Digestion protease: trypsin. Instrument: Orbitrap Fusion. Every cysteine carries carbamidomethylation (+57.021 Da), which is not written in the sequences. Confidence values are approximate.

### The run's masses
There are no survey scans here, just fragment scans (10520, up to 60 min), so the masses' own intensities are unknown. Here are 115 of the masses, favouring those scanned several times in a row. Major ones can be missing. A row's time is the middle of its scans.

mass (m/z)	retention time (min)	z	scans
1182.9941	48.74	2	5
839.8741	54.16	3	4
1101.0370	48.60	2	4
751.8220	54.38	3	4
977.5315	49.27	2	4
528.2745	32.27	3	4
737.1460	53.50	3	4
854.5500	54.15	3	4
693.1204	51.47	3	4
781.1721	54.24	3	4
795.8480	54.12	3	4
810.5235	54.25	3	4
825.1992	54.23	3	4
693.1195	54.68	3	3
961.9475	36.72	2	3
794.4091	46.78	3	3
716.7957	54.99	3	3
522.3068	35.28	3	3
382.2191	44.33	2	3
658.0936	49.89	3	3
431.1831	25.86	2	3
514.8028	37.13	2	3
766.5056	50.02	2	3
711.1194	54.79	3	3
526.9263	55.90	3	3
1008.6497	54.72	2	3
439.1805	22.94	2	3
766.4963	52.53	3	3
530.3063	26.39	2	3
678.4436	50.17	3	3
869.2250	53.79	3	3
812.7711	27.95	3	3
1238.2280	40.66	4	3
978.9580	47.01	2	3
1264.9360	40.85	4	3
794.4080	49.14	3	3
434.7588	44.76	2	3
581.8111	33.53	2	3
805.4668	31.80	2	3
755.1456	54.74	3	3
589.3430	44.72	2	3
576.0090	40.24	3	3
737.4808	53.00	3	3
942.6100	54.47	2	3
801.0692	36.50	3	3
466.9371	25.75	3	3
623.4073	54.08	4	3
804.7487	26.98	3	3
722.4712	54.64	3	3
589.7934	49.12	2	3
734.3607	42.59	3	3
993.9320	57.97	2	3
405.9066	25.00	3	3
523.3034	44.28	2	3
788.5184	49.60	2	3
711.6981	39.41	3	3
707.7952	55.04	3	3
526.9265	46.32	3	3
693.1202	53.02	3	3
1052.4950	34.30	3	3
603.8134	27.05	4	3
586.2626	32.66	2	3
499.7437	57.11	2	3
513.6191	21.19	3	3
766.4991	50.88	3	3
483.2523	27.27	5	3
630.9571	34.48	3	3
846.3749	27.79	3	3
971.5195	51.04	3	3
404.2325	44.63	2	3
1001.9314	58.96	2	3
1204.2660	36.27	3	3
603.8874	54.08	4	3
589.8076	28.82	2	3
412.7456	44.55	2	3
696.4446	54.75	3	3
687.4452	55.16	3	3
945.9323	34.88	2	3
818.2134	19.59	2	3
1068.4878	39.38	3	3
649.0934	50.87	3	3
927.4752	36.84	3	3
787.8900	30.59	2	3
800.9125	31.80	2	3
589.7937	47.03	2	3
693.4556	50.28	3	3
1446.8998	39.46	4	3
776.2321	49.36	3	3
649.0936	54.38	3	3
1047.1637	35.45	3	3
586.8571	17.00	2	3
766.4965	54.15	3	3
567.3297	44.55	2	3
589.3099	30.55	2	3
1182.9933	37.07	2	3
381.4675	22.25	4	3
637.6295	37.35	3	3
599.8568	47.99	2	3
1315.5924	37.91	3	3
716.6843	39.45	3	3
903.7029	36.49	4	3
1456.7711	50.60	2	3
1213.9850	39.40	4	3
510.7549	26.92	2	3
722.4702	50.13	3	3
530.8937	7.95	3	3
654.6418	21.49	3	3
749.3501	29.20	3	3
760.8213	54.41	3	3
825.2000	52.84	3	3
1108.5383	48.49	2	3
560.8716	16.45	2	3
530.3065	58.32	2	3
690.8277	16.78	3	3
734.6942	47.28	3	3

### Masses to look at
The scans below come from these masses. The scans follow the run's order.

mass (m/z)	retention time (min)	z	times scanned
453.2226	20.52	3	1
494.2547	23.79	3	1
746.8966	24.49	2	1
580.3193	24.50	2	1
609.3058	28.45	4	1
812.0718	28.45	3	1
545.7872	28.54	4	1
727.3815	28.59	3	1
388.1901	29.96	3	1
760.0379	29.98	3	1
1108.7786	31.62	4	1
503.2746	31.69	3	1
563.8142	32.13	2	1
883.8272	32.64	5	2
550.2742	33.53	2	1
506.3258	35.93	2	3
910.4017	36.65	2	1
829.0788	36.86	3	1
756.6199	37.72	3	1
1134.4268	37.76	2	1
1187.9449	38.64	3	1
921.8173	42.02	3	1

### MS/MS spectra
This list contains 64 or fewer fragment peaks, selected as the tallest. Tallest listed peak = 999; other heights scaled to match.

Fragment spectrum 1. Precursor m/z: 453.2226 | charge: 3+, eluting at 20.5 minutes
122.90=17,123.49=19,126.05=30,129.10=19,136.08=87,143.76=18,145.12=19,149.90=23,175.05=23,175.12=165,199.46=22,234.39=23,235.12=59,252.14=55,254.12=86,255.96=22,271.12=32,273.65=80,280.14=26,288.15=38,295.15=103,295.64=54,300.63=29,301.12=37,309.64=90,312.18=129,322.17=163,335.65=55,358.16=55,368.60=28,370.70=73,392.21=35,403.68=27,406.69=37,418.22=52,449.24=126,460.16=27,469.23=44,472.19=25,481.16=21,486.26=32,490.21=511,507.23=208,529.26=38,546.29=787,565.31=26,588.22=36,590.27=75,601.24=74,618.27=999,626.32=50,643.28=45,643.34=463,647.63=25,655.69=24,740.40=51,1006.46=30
Annotated peaks:
- y1, 175.12
- internal PH, 235.12
- b2-NH3, 271.12
- y4^2+, 273.65
- b2, 288.15
- y2-NH3, 295.15
- b5-H2O^2+, 300.63
- b5-NH3^2+, 301.12
- b5^2+, 309.64
- y2, 312.18
- y5^2+, 322.17
- b6^2+, 358.16
- y6^2+, 370.70
- b7^2+, 406.69
- y3, 449.24
- internal PPHH, 469.23
- b4-H2O, 472.19
- b4, 490.21
- y4-NH3, 529.26
- y4, 546.29
- a5, 590.27
- b5-NH3, 601.24
- b5, 618.27
- y5-NH3, 626.32
- y5, 643.34
- y6, 740.40
Likeliest peptide: MRSDQPPPHHR (99%)

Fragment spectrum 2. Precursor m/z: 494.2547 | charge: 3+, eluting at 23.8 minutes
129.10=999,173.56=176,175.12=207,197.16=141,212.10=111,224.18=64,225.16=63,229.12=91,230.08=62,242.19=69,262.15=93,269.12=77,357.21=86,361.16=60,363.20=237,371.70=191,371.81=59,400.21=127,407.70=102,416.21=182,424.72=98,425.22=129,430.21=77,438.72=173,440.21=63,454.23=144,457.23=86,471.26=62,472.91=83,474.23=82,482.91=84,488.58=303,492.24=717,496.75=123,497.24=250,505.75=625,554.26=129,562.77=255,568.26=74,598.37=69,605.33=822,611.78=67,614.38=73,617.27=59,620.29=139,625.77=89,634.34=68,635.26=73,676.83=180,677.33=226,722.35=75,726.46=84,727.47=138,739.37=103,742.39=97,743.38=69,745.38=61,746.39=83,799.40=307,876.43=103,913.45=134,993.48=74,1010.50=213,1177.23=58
Annotated peaks:
- y1, 175.12
- internal NP, 212.10
- b2-H2O, 224.18
- b2-NH3, 225.16
- internal LD, 229.12
- internal DN, 230.08
- b2, 242.19
- y2, 262.15
- internal PNG, 269.12
- b3, 357.21
- y3, 363.20
- y6^2+, 371.70
- y7^2+, 400.21
- b8-NH3^2+, 430.21
- b8^2+, 438.72
- b4-NH3, 454.23
- y8^2+, 457.23
- b4, 471.26
- y4-H2O, 474.23
- precursor-NH3^3+, 488.58
- y4, 492.24
- y9-H2O^2+, 496.75
- y9-NH3^2+, 497.24
- y9^2+, 505.75
- y10-NH3^2+, 554.26
- y10^2+, 562.77
- y5, 605.33
- y11-NH3^2+, 611.78
- y11^2+, 620.29
- y12^2+, 676.83
- y12^2+ iso1, 677.33
- b7-NH3, 722.35
- b7, 739.37
- y6, 742.39
- y7, 799.40
- b8, 876.43
- y8, 913.45
- y9-NH3, 993.48
- y9, 1010.50
Likeliest peptide: KLDNPNGHIETSR (99%)

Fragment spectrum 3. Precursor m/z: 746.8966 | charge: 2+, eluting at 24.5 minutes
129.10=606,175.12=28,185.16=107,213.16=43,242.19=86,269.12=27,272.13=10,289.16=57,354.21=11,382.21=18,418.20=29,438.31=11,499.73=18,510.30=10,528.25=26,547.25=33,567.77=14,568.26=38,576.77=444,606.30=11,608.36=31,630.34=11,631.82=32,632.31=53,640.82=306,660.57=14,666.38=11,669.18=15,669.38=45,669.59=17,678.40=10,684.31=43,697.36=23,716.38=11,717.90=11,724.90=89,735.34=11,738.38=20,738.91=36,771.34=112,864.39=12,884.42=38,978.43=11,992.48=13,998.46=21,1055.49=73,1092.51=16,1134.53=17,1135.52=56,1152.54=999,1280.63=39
Annotated peaks:
- y1, 175.12
- a2, 185.16
- b2, 213.16
- internal LK, 242.19
- internal PGN, 269.12
- y2-NH3, 272.13
- y2, 289.16
- internal PGNL, 382.21
- y3, 418.20
- b4, 438.31
- y8^2+, 499.73
- y9^2+, 528.25
- y4, 547.25
- y10-H2O^2+, 567.77
- y10-NH3^2+, 568.26
- y10^2+, 576.77
- internal PGNLSH, 606.30
- y11-H2O^2+, 631.82
- y11-NH3^2+, 632.31
- y11^2+, 640.82
- y5, 684.31
- y12^2+, 697.36
- precursor-NH3^2+, 738.38
- y6, 771.34
- y7, 884.42
- y8, 998.46
- y9, 1055.49
- y10-H2O, 1134.53
- y10-NH3, 1135.52
- y10, 1152.54
- y11, 1280.63
Likeliest peptide: VLKPGNLSHEENR (99%)

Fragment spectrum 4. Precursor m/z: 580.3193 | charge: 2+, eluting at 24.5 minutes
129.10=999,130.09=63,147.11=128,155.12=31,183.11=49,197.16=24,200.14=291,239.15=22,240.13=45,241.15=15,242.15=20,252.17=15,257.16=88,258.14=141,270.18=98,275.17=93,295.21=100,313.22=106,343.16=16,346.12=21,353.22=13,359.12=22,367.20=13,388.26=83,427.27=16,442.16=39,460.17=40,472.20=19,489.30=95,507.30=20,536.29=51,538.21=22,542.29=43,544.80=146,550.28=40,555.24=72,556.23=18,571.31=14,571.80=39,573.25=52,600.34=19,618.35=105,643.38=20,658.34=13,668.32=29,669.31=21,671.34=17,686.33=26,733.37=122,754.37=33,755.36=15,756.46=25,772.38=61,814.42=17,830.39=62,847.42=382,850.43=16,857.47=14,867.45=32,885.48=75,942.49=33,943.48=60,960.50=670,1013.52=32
Annotated peaks:
- y1-H2O, 129.10
- y1-NH3, 130.09
- y1, 147.11
- b2-NH3, 183.11
- b2, 200.14
- internal LQ, 242.15
- y2-H2O, 257.16
- y2-NH3, 258.14
- y2, 275.17
- b3-H2O, 295.21
- b3, 313.22
- internal LND, 343.16
- internal DET, 346.12
- internal NDE, 359.12
- y3, 388.26
- b4, 427.27
- internal NDET, 460.17
- internal LNDE, 472.20
- y4, 489.30
- y9-NH3^2+, 536.29
- b5, 542.29
- y9^2+, 544.80
- precursor-H2O^2+, 571.31
- precursor-NH3^2+, 571.80
- y5-H2O, 600.34
- y5, 618.35
- b6, 671.34
- y6, 733.37
- b7-H2O, 754.37
- b7-NH3, 755.36
- b7, 772.38
- y7-NH3, 830.39
- y7, 847.42
- b8-H2O, 867.45
- y8-H2O, 942.49
- y8-NH3, 943.48
- y8, 960.50
- b9, 1013.52
Likeliest peptide: AKLNDETLQK (99%)

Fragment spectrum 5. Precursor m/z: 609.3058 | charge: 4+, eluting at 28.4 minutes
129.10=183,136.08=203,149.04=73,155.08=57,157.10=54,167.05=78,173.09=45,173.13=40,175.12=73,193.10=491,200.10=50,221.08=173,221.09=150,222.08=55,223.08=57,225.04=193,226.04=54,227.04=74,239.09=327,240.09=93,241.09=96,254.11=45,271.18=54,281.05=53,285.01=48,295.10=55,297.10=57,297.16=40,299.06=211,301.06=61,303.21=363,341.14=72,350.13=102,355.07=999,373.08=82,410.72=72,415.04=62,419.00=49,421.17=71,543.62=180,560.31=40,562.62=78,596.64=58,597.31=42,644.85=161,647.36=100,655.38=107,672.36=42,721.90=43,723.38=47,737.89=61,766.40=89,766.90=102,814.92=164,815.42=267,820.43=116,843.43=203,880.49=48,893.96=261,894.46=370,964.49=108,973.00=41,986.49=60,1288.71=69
Annotated peaks:
- imm(Y), 136.08
- y1, 175.12
- a2, 193.10
- internal AAG, 200.10
- b2, 221.09
- y2, 303.21
- internal PGGE, 341.14
- b3, 350.13
- y7^2+, 410.72
- b4, 421.17
- y16^3+, 543.62
- y5, 560.31
- y17^3+, 562.62
- y12^2+, 644.85
- y6, 723.38
- y14^2+, 737.89
- y15^2+, 766.40
- y15^2+ iso1, 766.90
- y16^2+, 814.92
- y16^2+ iso1, 815.42
- y7, 820.43
- y17^2+, 843.43
- y18^2+, 893.96
- y18^2+ iso1, 894.46
- y9, 964.49
- y12, 1288.71
Likeliest peptide: GYEAAGVTGPGGEPVKGSPYAADKR (99%)

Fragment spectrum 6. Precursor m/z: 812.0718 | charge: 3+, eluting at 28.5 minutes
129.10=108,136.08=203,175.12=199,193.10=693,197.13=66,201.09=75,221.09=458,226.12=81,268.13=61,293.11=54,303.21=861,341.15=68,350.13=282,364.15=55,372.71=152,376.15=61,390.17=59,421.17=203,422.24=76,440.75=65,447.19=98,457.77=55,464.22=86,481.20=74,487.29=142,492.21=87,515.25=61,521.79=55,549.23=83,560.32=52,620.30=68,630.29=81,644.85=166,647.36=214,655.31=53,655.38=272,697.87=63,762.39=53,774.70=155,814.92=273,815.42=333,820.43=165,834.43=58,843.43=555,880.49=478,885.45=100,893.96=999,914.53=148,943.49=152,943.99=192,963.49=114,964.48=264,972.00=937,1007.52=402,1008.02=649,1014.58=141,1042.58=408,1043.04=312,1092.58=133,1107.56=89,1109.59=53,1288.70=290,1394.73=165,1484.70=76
Same neutral mass as scan 5, in a different charge state and at about the same time. The peaks in common include scan 5's y5, y7, y9, y12, y12^2+, y16^2+, y17^2+ and y18^2+.
Annotated peaks:
- imm(Y), 136.08
- y1, 175.12
- a2, 193.10
- internal PV, 197.13
- internal EA, 201.09
- b2, 221.09
- internal YE, 293.11
- y2, 303.21
- internal PGGE, 341.15
- b3, 350.13
- internal YEA, 364.15
- b4, 421.17
- a5, 464.22
- b5, 492.21
- b6, 549.23
- y5, 560.32
- b7-H2O, 630.29
- y12^2+, 644.85
- y16^2+, 814.92
- y16^2+ iso1, 815.42
- y7, 820.43
- y17-H2O^2+, 834.43
- y17^2+, 843.43
- y18-NH3^2+, 885.45
- y18^2+, 893.96
- y19^2+, 943.49
- y19^2+ iso1, 943.99
- y20-NH3^2+, 963.49
- y9, 964.48
- y20^2+, 972.00
- y21^2+, 1007.52
- y21^2+ iso1, 1008.02
- y22^2+, 1043.04
- y10, 1092.58
- y23^2+, 1107.56
- y12, 1288.70
Likeliest peptide: GYEAAGVTGPGGEPVKGSPYAADKR (99%)

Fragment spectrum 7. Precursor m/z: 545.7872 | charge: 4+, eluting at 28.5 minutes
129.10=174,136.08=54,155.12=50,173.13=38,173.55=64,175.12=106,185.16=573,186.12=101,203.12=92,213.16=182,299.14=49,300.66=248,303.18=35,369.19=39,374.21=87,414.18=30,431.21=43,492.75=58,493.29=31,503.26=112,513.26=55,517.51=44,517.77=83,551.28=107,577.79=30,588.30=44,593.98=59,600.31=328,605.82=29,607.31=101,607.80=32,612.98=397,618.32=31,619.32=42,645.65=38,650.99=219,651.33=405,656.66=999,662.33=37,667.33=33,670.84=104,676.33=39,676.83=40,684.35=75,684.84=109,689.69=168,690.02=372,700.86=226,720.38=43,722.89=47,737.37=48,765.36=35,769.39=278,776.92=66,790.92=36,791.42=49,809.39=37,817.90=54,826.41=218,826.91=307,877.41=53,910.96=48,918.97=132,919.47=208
Annotated peaks:
- y1, 175.12
- a2, 185.16
- internal GK, 186.12
- b2, 213.16
- y5^2+, 300.66
- y6^2+, 369.19
- y3, 374.21
- internal MGKN, 431.21
- y16^4+, 492.75
- y4, 503.26
- y12^3+, 513.26
- y17^4+, 517.51
- y17^4+ iso1, 517.77
- y13^3+, 551.28
- y9^2+, 577.79
- y14^3+, 593.98
- y5, 600.31
- y15^3+, 612.98
- y10^2+, 651.33
- y16^3+, 656.66
- y17^3+, 689.69
- y17^3+ iso1, 690.02
- y11^2+, 700.86
- y6, 737.37
- y12^2+, 769.39
- b13^2+, 790.92
- b13^2+ iso1, 791.42
- y13-NH3^2+, 817.90
- y13^2+, 826.41
- y13^2+ iso1, 826.91
- y15^2+, 918.97
- y15^2+ iso1, 919.47
Likeliest peptide: IVMGKNHVFRFNHPEQAR (99%)

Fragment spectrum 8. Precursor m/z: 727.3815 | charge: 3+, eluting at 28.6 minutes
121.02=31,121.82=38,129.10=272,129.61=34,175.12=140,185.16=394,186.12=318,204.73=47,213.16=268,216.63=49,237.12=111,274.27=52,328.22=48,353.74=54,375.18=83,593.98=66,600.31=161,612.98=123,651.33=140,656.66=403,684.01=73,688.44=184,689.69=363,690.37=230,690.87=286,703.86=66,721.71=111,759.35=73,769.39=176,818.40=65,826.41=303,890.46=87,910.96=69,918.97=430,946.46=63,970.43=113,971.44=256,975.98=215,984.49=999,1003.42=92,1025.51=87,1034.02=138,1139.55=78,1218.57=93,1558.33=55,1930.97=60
The same neutral mass as scan 7, in a different charge state and at about the same time. Shared peaks include that scan's y5, y10^2+, y12^2+, y13^2+, y15^2+, y15^3+, y16^3+ and y17^3+.
Annotated peaks:
- y1, 175.12
- a2, 185.16
- internal GK, 186.12
- b2, 213.16
- y5, 600.31
- y15^3+, 612.98
- y10^2+, 651.33
- y16^3+, 656.66
- y17^3+, 689.69
- precursor-NH3^3+, 721.71
- y12^2+, 769.39
- y13^2+, 826.41
- y14^2+, 890.46
- y15^2+, 918.97
- y16-NH3^2+, 975.98
- y16^2+, 984.49
- y17-NH3^2+, 1025.51
- y17^2+, 1034.02
Likeliest peptide: IVMGKNHVFRFNHPEQAR (99%)

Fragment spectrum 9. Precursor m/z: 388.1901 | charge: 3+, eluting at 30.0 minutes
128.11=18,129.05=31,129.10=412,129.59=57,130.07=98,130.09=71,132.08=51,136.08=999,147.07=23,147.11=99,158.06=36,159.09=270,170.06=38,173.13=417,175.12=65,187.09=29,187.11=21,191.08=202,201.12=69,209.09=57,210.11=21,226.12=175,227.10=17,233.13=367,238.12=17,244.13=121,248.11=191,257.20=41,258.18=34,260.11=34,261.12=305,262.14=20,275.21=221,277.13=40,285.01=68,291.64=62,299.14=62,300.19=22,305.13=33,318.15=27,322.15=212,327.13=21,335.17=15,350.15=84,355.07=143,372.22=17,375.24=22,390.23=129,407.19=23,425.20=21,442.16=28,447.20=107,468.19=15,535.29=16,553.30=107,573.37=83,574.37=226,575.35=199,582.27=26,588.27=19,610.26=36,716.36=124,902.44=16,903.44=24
Annotated peaks:
- y1-H2O, 129.10
- y2-NH3^2+, 129.59
- y1-NH3, 130.09
- imm(Y), 136.08
- y1, 147.11
- imm(W), 159.09
- y3-NH3^2+, 187.11
- a2, 233.13
- internal DK, 244.13
- y2-H2O, 257.20
- y2-NH3, 258.18
- b2, 261.12
- y2, 275.21
- internal YY-CO, 299.14
- internal YW-CO, 322.15
- internal YY, 327.13
- internal YW, 350.15
- y3-H2O, 372.22
- y3, 390.23
- internal YDK, 407.19
- internal YYD, 442.16
- b3, 447.20
- y4-H2O, 535.29
- y4, 553.30
- a4, 582.27
- b4, 610.26
- y5, 716.36
- y6, 902.44
Likeliest peptide: PYWYYDKK (99%)

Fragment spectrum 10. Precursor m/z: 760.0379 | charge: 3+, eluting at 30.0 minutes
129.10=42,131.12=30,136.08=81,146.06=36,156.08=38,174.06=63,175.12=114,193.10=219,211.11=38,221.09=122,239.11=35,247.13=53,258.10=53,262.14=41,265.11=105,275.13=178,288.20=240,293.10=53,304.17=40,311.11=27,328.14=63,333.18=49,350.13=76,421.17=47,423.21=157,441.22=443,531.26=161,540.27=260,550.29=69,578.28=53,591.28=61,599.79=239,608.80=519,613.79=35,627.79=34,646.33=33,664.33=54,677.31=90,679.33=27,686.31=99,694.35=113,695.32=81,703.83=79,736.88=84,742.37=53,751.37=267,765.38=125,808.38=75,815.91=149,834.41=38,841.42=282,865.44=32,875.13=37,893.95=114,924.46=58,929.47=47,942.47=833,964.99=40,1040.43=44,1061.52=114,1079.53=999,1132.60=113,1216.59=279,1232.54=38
Against scan 6, the neutral mass is about 156.10 Da lighter. Recurring here: scan 6's b2, b3 and b4. Shifted by that mass, divided by the ion's charge: that scan's y7 to 664.33 (y6 here), y9 to 808.38 (y8 here), y12 to 1132.60 (y11 here), y16^2+ to 736.88 (y15^2+ here), y17^2+ to 765.38 (y16^2+ here).
Annotated peaks:
- y1-H2O, 129.10
- imm(Y), 136.08
- a2, 193.10
- b2, 221.09
- y2, 262.14
- y3, 333.18
- b3, 350.13
- b4, 421.17
- y6-H2O, 646.33
- y6, 664.33
- y15^2+, 736.88
- y16^2+, 765.38
- y8, 808.38
- y17^2+, 815.91
- y18^2+, 865.44
- y19^2+, 893.95
- y20^2+, 929.47
- y21^2+, 964.99
- y11, 1132.60
Likeliest peptide: GYEAAGVTGPGGEPVKGSPYAADK (99%)

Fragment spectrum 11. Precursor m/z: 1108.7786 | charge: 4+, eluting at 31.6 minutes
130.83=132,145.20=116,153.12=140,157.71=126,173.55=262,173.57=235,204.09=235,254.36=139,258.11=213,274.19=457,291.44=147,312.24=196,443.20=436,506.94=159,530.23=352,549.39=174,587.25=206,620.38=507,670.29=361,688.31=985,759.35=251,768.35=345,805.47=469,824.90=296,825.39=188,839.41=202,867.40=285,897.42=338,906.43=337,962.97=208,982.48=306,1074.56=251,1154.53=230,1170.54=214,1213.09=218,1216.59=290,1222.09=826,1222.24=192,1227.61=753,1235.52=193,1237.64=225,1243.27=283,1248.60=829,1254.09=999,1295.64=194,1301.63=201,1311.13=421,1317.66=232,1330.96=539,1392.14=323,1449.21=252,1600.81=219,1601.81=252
Annotated peaks:
- y2, 274.19
- b4, 443.20
- b5, 530.23
- b6, 587.25
- b7-H2O, 670.29
- b7, 688.31
- b16-H2O^2+, 759.35
- b16^2+, 768.35
- b17^2+, 824.90
- y14^2+, 867.40
- b18-H2O^2+, 897.42
- b18^2+, 906.43
- b19^2+, 962.97
- y9, 1154.53
- y21-CH4SO^2+, 1222.09
- y33^3+, 1248.60
- y21^2+, 1254.09
- y22-H2O^2+, 1301.63
Likeliest peptide: ASFHSGTPPPFGGASHLYIPAPPHHHPHHHAPQQHQM[+15.9949]DVR as its M+1 isotope (75%)

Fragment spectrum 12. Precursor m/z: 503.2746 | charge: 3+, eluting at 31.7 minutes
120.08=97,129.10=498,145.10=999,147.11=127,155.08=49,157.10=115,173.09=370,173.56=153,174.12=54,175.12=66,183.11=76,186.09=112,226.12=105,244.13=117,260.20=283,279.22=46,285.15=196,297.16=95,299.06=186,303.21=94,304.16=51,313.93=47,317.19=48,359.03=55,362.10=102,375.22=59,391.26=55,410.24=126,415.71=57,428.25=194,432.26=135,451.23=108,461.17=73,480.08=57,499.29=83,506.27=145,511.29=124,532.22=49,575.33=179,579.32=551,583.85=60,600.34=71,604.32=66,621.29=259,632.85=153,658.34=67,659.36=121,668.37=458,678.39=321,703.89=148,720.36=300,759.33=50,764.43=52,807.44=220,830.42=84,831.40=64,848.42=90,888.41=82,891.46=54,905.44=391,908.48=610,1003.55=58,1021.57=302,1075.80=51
Annotated peaks:
- imm(F), 120.08
- y1-H2O, 129.10
- a2, 145.10
- y1, 147.11
- b2-H2O, 155.08
- b2, 173.09
- b3-H2O, 226.12
- b3, 244.13
- y2, 303.21
- internal ADKL, 428.25
- y3, 432.26
- y8^2+, 511.29
- y9^2+, 575.33
- y4, 579.32
- b6, 600.34
- y10^2+, 632.85
- y11-H2O^2+, 659.36
- y11^2+, 668.37
- y5, 678.39
- y12^2+, 703.89
- y6, 807.44
- b8, 830.42
- y7-NH3, 891.46
- y7, 908.48
- y8-H2O, 1003.55
- y8, 1021.57
Likeliest peptide: TAADKLTEVFERK (99%)
Apparently also in the isolation window: VGQVDMDIK/2 at m/z 502.76, with b2 157.10, y2 260.20, b3 285.15, y3 375.22, y4 506.27, y5 621.29, y6 720.36, y7 848.42, y8 905.44

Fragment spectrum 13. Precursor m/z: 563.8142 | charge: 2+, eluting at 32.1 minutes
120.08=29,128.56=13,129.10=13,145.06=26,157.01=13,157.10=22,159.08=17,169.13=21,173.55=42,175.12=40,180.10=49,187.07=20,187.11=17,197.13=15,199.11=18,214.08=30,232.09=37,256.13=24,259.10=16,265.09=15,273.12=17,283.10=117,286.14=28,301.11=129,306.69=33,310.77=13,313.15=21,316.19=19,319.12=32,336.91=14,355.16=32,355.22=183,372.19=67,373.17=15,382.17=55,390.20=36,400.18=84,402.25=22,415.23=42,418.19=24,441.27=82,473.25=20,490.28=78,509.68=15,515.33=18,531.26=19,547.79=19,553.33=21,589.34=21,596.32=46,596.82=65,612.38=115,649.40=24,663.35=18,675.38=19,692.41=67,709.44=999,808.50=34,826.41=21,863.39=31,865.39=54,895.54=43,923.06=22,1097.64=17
Annotated peaks:
- b2, 145.06
- internal VP-CO, 169.13
- y1, 175.12
- internal SV, 187.11
- internal VP, 197.13
- b3-H2O, 214.08
- b3, 232.09
- b4-H2O, 301.11
- y5^2+, 306.69
- b4, 319.12
- y6^2+, 355.22
- a5, 390.20
- b5-H2O, 400.18
- y3, 402.25
- b5, 418.19
- y4, 515.33
- y5, 612.38
- y6-NH3, 692.41
- y6, 709.44
- y7, 808.50
- y8, 895.54
Likeliest peptide: SGSSVPPILNR (99%)

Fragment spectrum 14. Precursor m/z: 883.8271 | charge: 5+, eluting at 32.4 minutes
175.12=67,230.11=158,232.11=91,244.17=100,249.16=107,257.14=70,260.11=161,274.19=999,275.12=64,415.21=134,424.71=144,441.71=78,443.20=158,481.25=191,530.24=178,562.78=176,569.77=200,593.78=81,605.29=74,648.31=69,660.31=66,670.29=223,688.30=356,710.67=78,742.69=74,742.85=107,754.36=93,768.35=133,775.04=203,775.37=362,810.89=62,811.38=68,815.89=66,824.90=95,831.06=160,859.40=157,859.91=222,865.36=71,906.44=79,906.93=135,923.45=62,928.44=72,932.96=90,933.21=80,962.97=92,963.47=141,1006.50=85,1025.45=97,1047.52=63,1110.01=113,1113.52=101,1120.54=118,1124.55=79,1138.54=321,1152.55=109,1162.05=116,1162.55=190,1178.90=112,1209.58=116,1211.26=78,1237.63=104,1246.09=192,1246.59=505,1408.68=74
Annotated peaks:
- y1, 175.12
- internal QM-CO, 232.11
- internal QM, 260.11
- y2, 274.19
- internal HH, 275.12
- a4, 415.21
- b9^2+, 441.71
- b4, 443.20
- b5, 530.24
- y9^2+, 569.77
- y10^2+, 605.29
- y5, 648.31
- a7, 660.31
- b7-H2O, 670.29
- b7, 688.30
- y18^3+, 742.69
- b16^2+, 768.35
- y19^3+, 775.04
- y19^3+ iso1, 775.37
- b17-H2O^2+, 815.89
- b17^2+, 824.90
- y21^3+, 831.06
- y14^2+, 859.40
- y14^2+ iso1, 859.91
- b18^2+, 906.44
- b18^2+ iso1, 906.93
- b19^2+, 962.97
- b19^2+ iso1, 963.47
- y25^3+, 1006.50
- y18^2+, 1113.52
- y9-H2O, 1120.54
- y9, 1138.54
- y19^2+, 1162.05
- y19^2+ iso1, 1162.55
- y10, 1209.58
- y21^2+, 1246.09
- y21^2+ iso1, 1246.59
Likeliest peptide: ASFHSGTPPPFGGASHLYIPAPPHHHPHHHAPQQHQMDVR (90%)

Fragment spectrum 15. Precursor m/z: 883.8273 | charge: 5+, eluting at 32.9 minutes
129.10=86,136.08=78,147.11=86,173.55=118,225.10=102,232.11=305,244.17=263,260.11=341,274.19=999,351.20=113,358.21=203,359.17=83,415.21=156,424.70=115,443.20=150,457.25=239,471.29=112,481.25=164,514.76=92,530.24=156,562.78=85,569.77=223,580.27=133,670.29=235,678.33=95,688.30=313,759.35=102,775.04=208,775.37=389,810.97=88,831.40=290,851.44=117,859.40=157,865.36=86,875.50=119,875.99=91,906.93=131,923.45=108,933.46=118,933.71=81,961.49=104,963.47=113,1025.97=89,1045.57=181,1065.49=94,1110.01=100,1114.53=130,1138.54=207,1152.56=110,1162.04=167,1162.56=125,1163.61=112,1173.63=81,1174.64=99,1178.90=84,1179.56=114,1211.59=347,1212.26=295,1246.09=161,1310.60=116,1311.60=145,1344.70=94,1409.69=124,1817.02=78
Same precursor as scan 14. Recurring here: that scan's b7, y2, y9, y9^2+, y14^2+, y19^2+, y19^3+ and y21^2+.
Annotated peaks:
- imm(Y), 136.08
- y2, 274.19
- internal PFGG, 359.17
- a4, 415.21
- b4, 443.20
- b5, 530.24
- y9^2+, 569.77
- internal PHHHA, 580.27
- b7-H2O, 670.29
- b7, 688.30
- b16-H2O^2+, 759.35
- y19^3+, 775.04
- y19^3+ iso1, 775.37
- y14^2+, 859.40
- y9, 1138.54
- y19^2+, 1162.04
- y21^2+, 1246.09
- b14, 1311.60
Likeliest peptide: ASFHSGTPPPFGGASHLYIPAPPHHHPHHHAPQQHQMDVR (60%)

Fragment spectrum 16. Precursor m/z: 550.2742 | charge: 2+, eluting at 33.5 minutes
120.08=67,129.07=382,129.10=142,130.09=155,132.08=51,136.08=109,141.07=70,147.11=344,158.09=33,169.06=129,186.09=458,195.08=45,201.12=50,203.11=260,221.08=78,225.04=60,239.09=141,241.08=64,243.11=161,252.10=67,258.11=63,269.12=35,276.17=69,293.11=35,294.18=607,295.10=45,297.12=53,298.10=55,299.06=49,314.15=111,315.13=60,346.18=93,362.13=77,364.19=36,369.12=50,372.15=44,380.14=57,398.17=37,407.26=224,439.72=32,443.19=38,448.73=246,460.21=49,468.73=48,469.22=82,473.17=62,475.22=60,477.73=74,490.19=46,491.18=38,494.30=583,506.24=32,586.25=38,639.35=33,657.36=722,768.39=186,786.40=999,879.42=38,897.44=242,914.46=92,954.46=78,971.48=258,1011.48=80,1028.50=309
Annotated peaks:
- imm(F), 120.08
- b2, 129.07
- y1-H2O, 129.10
- y1-NH3, 130.09
- imm(Y), 136.08
- y1, 147.11
- a3, 158.09
- b3, 186.09
- internal SL, 201.12
- internal GGQ, 243.11
- internal QE, 258.11
- y2-H2O, 276.17
- internal EY, 293.11
- y2, 294.18
- b4-NH3, 297.12
- b4, 314.15
- internal GQE, 315.13
- internal YSL-H2O, 346.18
- internal EYS-H2O, 362.13
- internal YSL, 364.19
- internal GGQE, 372.15
- internal EYS, 380.14
- y3, 407.26
- b5, 443.19
- y7-H2O^2+, 448.73
- y8-NH3^2+, 477.73
- y4, 494.30
- y9-NH3^2+, 506.24
- y5-H2O, 639.35
- y5, 657.36
- y6-H2O, 768.39
- y6, 786.40
- y7-NH3, 897.44
- y7, 914.46
- y8-NH3, 954.46
- y8, 971.48
- y9-NH3, 1011.48
- y9, 1028.50
Likeliest peptide: AGGQEYSLFK (99%)

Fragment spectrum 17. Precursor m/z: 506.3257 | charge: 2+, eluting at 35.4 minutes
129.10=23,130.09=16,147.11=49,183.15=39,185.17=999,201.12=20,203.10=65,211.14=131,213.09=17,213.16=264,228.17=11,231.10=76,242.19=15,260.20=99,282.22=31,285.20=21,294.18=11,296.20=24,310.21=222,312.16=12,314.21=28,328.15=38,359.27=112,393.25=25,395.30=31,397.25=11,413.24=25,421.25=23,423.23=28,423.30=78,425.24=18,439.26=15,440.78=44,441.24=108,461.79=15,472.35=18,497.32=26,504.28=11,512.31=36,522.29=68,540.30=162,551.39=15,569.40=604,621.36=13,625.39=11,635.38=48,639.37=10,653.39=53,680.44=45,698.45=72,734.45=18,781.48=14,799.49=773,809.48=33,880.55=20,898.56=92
Annotated peaks:
- y1-H2O, 129.10
- y1-NH3, 130.09
- y1, 147.11
- internal PL-CO, 183.15
- a2, 185.17
- internal VT, 201.12
- internal TE-CO, 203.10
- internal PL, 211.14
- internal TE-H2O, 213.09
- b2, 213.16
- internal TE, 231.10
- y2-H2O, 242.19
- y2, 260.20
- y5^2+, 285.20
- b3-H2O, 296.20
- internal PLV, 310.21
- b3, 314.21
- internal TEP, 328.15
- y3, 359.27
- internal PLVL, 423.30
- b4-H2O, 425.24
- internal EPLV, 439.26
- y8-H2O^2+, 440.78
- internal TEPL, 441.24
- y4, 472.35
- precursor-H2O^2+, 497.32
- a5, 512.31
- b5-H2O, 522.29
- b5, 540.30
- y5, 569.40
- a6, 625.39
- b6-H2O, 635.38
- b6, 653.39
- y6-H2O, 680.44
- y6, 698.45
- b7-H2O, 734.45
- y7-H2O, 781.48
- y7, 799.49
- y8-H2O, 880.55
- y8, 898.56
Likeliest peptide: LVTEPLVLK (99%)

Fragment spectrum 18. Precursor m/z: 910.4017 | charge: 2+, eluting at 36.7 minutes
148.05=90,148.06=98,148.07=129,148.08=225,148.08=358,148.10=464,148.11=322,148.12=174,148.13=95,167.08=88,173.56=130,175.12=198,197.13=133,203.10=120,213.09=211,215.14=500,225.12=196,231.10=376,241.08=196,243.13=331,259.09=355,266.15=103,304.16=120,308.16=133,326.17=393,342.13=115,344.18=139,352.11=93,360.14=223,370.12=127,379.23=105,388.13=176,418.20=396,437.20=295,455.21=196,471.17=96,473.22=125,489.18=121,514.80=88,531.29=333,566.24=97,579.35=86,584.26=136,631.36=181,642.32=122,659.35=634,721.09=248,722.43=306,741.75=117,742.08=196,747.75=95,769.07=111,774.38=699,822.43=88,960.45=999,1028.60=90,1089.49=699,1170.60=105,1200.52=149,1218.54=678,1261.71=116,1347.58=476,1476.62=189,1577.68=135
Annotated peaks:
- y1, 175.12
- internal TE-CO, 203.10
- internal TE-H2O, 213.09
- a2, 215.14
- b2-H2O, 225.12
- internal TE, 231.10
- internal EE-H2O, 241.08
- b2, 243.13
- internal EE, 259.09
- y2, 304.16
- b3-H2O, 326.17
- internal TEE-H2O, 342.13
- b3, 344.18
- internal TEE, 360.14
- internal EEE-H2O, 370.12
- internal EEE, 388.13
- y3, 418.20
- b4-H2O, 455.21
- b4, 473.22
- internal TEEE, 489.18
- y4, 531.29
- b5-H2O, 584.26
- y5-NH3, 642.32
- y5, 659.35
- y6, 774.38
- y7, 960.45
- y8, 1089.49
- y9-H2O, 1200.52
- y9, 1218.54
- y10, 1347.58
- y11, 1476.62
- y12, 1577.68
Likeliest peptide: Q[+0.9840]LTEEEEWDQLNER (99%)

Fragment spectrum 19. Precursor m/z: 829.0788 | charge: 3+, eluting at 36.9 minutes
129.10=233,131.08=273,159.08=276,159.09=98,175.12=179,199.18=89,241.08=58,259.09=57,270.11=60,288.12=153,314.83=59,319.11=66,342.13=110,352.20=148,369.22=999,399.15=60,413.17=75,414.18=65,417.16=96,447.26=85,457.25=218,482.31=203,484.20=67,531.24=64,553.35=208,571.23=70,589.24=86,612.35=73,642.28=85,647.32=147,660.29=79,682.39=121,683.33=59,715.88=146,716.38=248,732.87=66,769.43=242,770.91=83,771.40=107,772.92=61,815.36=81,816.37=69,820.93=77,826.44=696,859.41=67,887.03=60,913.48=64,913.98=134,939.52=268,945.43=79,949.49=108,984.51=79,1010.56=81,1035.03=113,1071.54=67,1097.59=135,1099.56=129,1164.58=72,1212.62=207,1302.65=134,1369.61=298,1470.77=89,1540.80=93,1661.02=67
Annotated peaks:
- a2, 131.08
- b2, 159.08
- imm(W), 159.09
- y1, 175.12
- internal EE-H2O, 241.08
- internal EE, 259.09
- b3-H2O, 270.11
- b3, 288.12
- y3-NH3, 352.20
- y3, 369.22
- b4-H2O, 399.15
- b4, 417.16
- y4, 482.31
- y5, 553.35
- b6-H2O, 571.23
- b6, 589.24
- b7-H2O, 642.28
- b7, 660.29
- y6, 682.39
- y7, 769.43
- y15^2+, 770.91
- y8, 826.44
- y17^2+, 913.48
- y17^2+ iso1, 913.98
- y9, 939.52
- b9, 945.43
- y19^2+, 984.51
- y10, 1010.56
- y20^2+, 1035.03
- y11, 1097.59
- y21^2+, 1099.56
- y12, 1212.62
- y15, 1540.80
Likeliest peptide: SAEETAAWVAEKDSALGSEALPPR (99%)

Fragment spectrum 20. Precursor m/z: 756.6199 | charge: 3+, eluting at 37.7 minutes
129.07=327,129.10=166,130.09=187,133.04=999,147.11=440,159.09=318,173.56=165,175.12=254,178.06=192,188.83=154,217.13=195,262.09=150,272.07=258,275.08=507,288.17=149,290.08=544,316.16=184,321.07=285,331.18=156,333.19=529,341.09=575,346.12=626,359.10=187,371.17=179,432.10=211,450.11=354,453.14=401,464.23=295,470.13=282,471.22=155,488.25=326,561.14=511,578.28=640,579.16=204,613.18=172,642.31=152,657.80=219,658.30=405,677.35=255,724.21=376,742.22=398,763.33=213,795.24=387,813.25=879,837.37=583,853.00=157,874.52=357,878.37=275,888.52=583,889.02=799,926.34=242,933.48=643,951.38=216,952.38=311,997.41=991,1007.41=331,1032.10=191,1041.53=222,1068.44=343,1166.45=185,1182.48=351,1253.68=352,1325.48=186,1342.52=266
Annotated peaks:
- y1-H2O, 129.10
- y1-NH3, 130.09
- imm(C(cam)), 133.04
- y1, 147.11
- imm(W), 159.09
- a2, 262.09
- b2-H2O, 272.07
- internal CN, 275.08
- b2, 290.08
- y2-NH3, 316.16
- internal CC, 321.07
- y2, 333.19
- internal CNA, 346.12
- b3-H2O, 432.10
- b3, 450.11
- internal CEY, 453.14
- y3, 464.23
- b4-H2O, 561.14
- y4, 578.28
- b4, 579.16
- internal CCEY, 613.18
- y5, 677.35
- b5-H2O, 724.21
- b5, 742.22
- b6-H2O, 795.24
- b6, 813.25
- y6, 837.37
- b7, 926.34
- y7, 997.41
- y8, 1068.44
- y9, 1182.48
- y10-NH3, 1325.48
- y10, 1342.52
Likeliest peptide: ECCEYAICNACCVNMWK (99%)

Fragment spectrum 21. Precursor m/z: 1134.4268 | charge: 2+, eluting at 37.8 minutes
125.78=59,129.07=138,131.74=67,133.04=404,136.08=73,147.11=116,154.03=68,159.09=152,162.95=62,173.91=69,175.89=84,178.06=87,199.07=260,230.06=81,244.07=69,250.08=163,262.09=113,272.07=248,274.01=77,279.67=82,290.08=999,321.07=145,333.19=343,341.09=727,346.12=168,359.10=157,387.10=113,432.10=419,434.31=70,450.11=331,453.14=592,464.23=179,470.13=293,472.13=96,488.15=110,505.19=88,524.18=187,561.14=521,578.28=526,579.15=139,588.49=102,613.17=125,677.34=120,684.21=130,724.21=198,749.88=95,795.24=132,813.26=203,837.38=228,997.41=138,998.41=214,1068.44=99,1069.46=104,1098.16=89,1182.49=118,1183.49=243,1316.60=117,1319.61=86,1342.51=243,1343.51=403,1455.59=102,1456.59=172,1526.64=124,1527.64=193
Same neutral mass as scan 20, at another charge and at about the same time. The peaks in common include that scan's y3, y4, y5, y6, y7, y8, y9 and y10.
Annotated peaks:
- imm(C(cam)), 133.04
- imm(Y), 136.08
- y1, 147.11
- imm(W), 159.09
- a2, 262.09
- b2-H2O, 272.07
- b2, 290.08
- internal CC, 321.07
- y2, 333.19
- internal CNA, 346.12
- b3-H2O, 432.10
- b3, 450.11
- internal CEY, 453.14
- y3, 464.23
- internal CVNM, 505.19
- internal CEYA, 524.18
- b4-H2O, 561.14
- y4, 578.28
- b4, 579.15
- internal CCEY, 613.17
- y5, 677.34
- b5-H2O, 724.21
- b6-H2O, 795.24
- b6, 813.26
- y6, 837.38
- y7, 997.41
- y8, 1068.44
- y9, 1182.49
- y10, 1342.51
- y11, 1455.59
- y11 iso1, 1456.59
- y12, 1526.64
- y12 iso1, 1527.64
Likeliest peptide: ECCEYAICNACCVNMWK (99%)

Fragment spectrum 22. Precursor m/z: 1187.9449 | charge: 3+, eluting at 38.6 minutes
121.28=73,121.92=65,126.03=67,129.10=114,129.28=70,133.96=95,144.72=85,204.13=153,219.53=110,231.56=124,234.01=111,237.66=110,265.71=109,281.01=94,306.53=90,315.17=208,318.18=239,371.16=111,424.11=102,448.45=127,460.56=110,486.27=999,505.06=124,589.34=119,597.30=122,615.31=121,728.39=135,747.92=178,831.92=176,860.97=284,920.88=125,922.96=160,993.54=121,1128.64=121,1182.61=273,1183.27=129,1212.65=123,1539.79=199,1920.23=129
Annotated peaks:
- y1-H2O, 129.10
- y2, 204.13
- b3, 315.17
- y3, 318.18
- y5, 486.27
- y6-H2O, 597.30
- y6, 615.31
- y7, 728.39
Likeliest peptide: LSNLNSLHEWEDKLYPEPDKNIVVLEPANGK (60%)

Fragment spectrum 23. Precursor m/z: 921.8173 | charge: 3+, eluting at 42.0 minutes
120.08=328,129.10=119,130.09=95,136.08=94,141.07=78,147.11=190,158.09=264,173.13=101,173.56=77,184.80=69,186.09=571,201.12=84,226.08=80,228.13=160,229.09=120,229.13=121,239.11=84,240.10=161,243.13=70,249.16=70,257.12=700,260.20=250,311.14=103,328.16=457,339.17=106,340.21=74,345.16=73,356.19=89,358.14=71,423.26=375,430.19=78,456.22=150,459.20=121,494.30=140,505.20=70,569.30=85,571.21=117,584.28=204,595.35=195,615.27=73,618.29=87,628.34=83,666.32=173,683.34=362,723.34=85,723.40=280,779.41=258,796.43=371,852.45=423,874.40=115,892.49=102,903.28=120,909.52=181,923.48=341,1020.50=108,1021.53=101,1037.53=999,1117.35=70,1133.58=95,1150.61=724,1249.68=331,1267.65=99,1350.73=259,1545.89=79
Annotated peaks:
- imm(F), 120.08
- y1-H2O, 129.10
- y1-NH3, 130.09
- imm(Y), 136.08
- y1, 147.11
- a2, 158.09
- internal TV-CO, 173.13
- b2, 186.09
- internal TV, 201.12
- internal QV, 228.13
- internal NN, 229.09
- a3, 229.13
- b3-H2O, 239.11
- b3-NH3, 240.10
- internal LE, 243.13
- b3, 257.12
- y2, 260.20
- b4-NH3, 311.14
- b4, 328.16
- internal QQV, 356.19
- internal ENN, 358.14
- y3, 423.26
- internal AEQT, 430.19
- b5, 456.22
- y4, 494.30
- internal ENNF, 505.20
- b6, 584.28
- y5, 595.35
- b7-NH3, 666.32
- b7, 683.34
- y6, 723.40
- b8-NH3, 779.41
- b8, 796.43
- y7, 852.45
- b9-NH3, 892.49
- b9, 909.52
- y8, 923.48
- y9-NH3, 1020.50
- b10-NH3, 1021.53
- y9, 1037.53
- y10-NH3, 1133.58
- y10, 1150.61
- y11, 1249.68
- y12, 1350.73
Likeliest peptide: NAAAQQVLLENNFTVINAEQTAYLK (99%)

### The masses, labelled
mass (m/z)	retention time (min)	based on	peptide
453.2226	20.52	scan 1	MRSDQPPPHHR
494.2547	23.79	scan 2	KLDNPNGHIETSR
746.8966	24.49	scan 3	VLKPGNLSHEENR
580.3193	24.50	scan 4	AKLNDETLQK
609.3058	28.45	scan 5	GYEAAGVTGPGGEPVKGSPYAADKR
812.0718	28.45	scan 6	GYEAAGVTGPGGEPVKGSPYAADKR
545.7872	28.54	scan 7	IVMGKNHVFRFNHPEQAR
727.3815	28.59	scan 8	IVMGKNHVFRFNHPEQAR
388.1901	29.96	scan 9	PYWYYDKK
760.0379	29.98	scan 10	GYEAAGVTGPGGEPVKGSPYAADK
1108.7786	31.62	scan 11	ASFHSGTPPPFGGASHLYIPAPPHHHPHHHAPQQHQM[+15.9949]DVR as its M+1 isotope (uncertain)
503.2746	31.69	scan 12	TAADKLTEVFERK
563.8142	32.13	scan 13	SGSSVPPILNR
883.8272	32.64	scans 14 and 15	ASFHSGTPPPFGGASHLYIPAPPHHHPHHHAPQQHQMDVR
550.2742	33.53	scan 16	AGGQEYSLFK
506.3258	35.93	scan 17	LVTEPLVLK
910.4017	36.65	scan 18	Q[+0.9840]LTEEEEWDQLNER
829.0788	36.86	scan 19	SAEETAAWVAEKDSALGSEALPPR
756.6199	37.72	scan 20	ECCEYAICNACCVNMWK
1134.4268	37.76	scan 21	ECCEYAICNACCVNMWK
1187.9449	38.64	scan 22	LSNLNSLHEWEDKLYPEPDKNIVVLEPANGK (uncertain)
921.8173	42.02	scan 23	NAAAQQVLLENNFTVINAEQTAYLK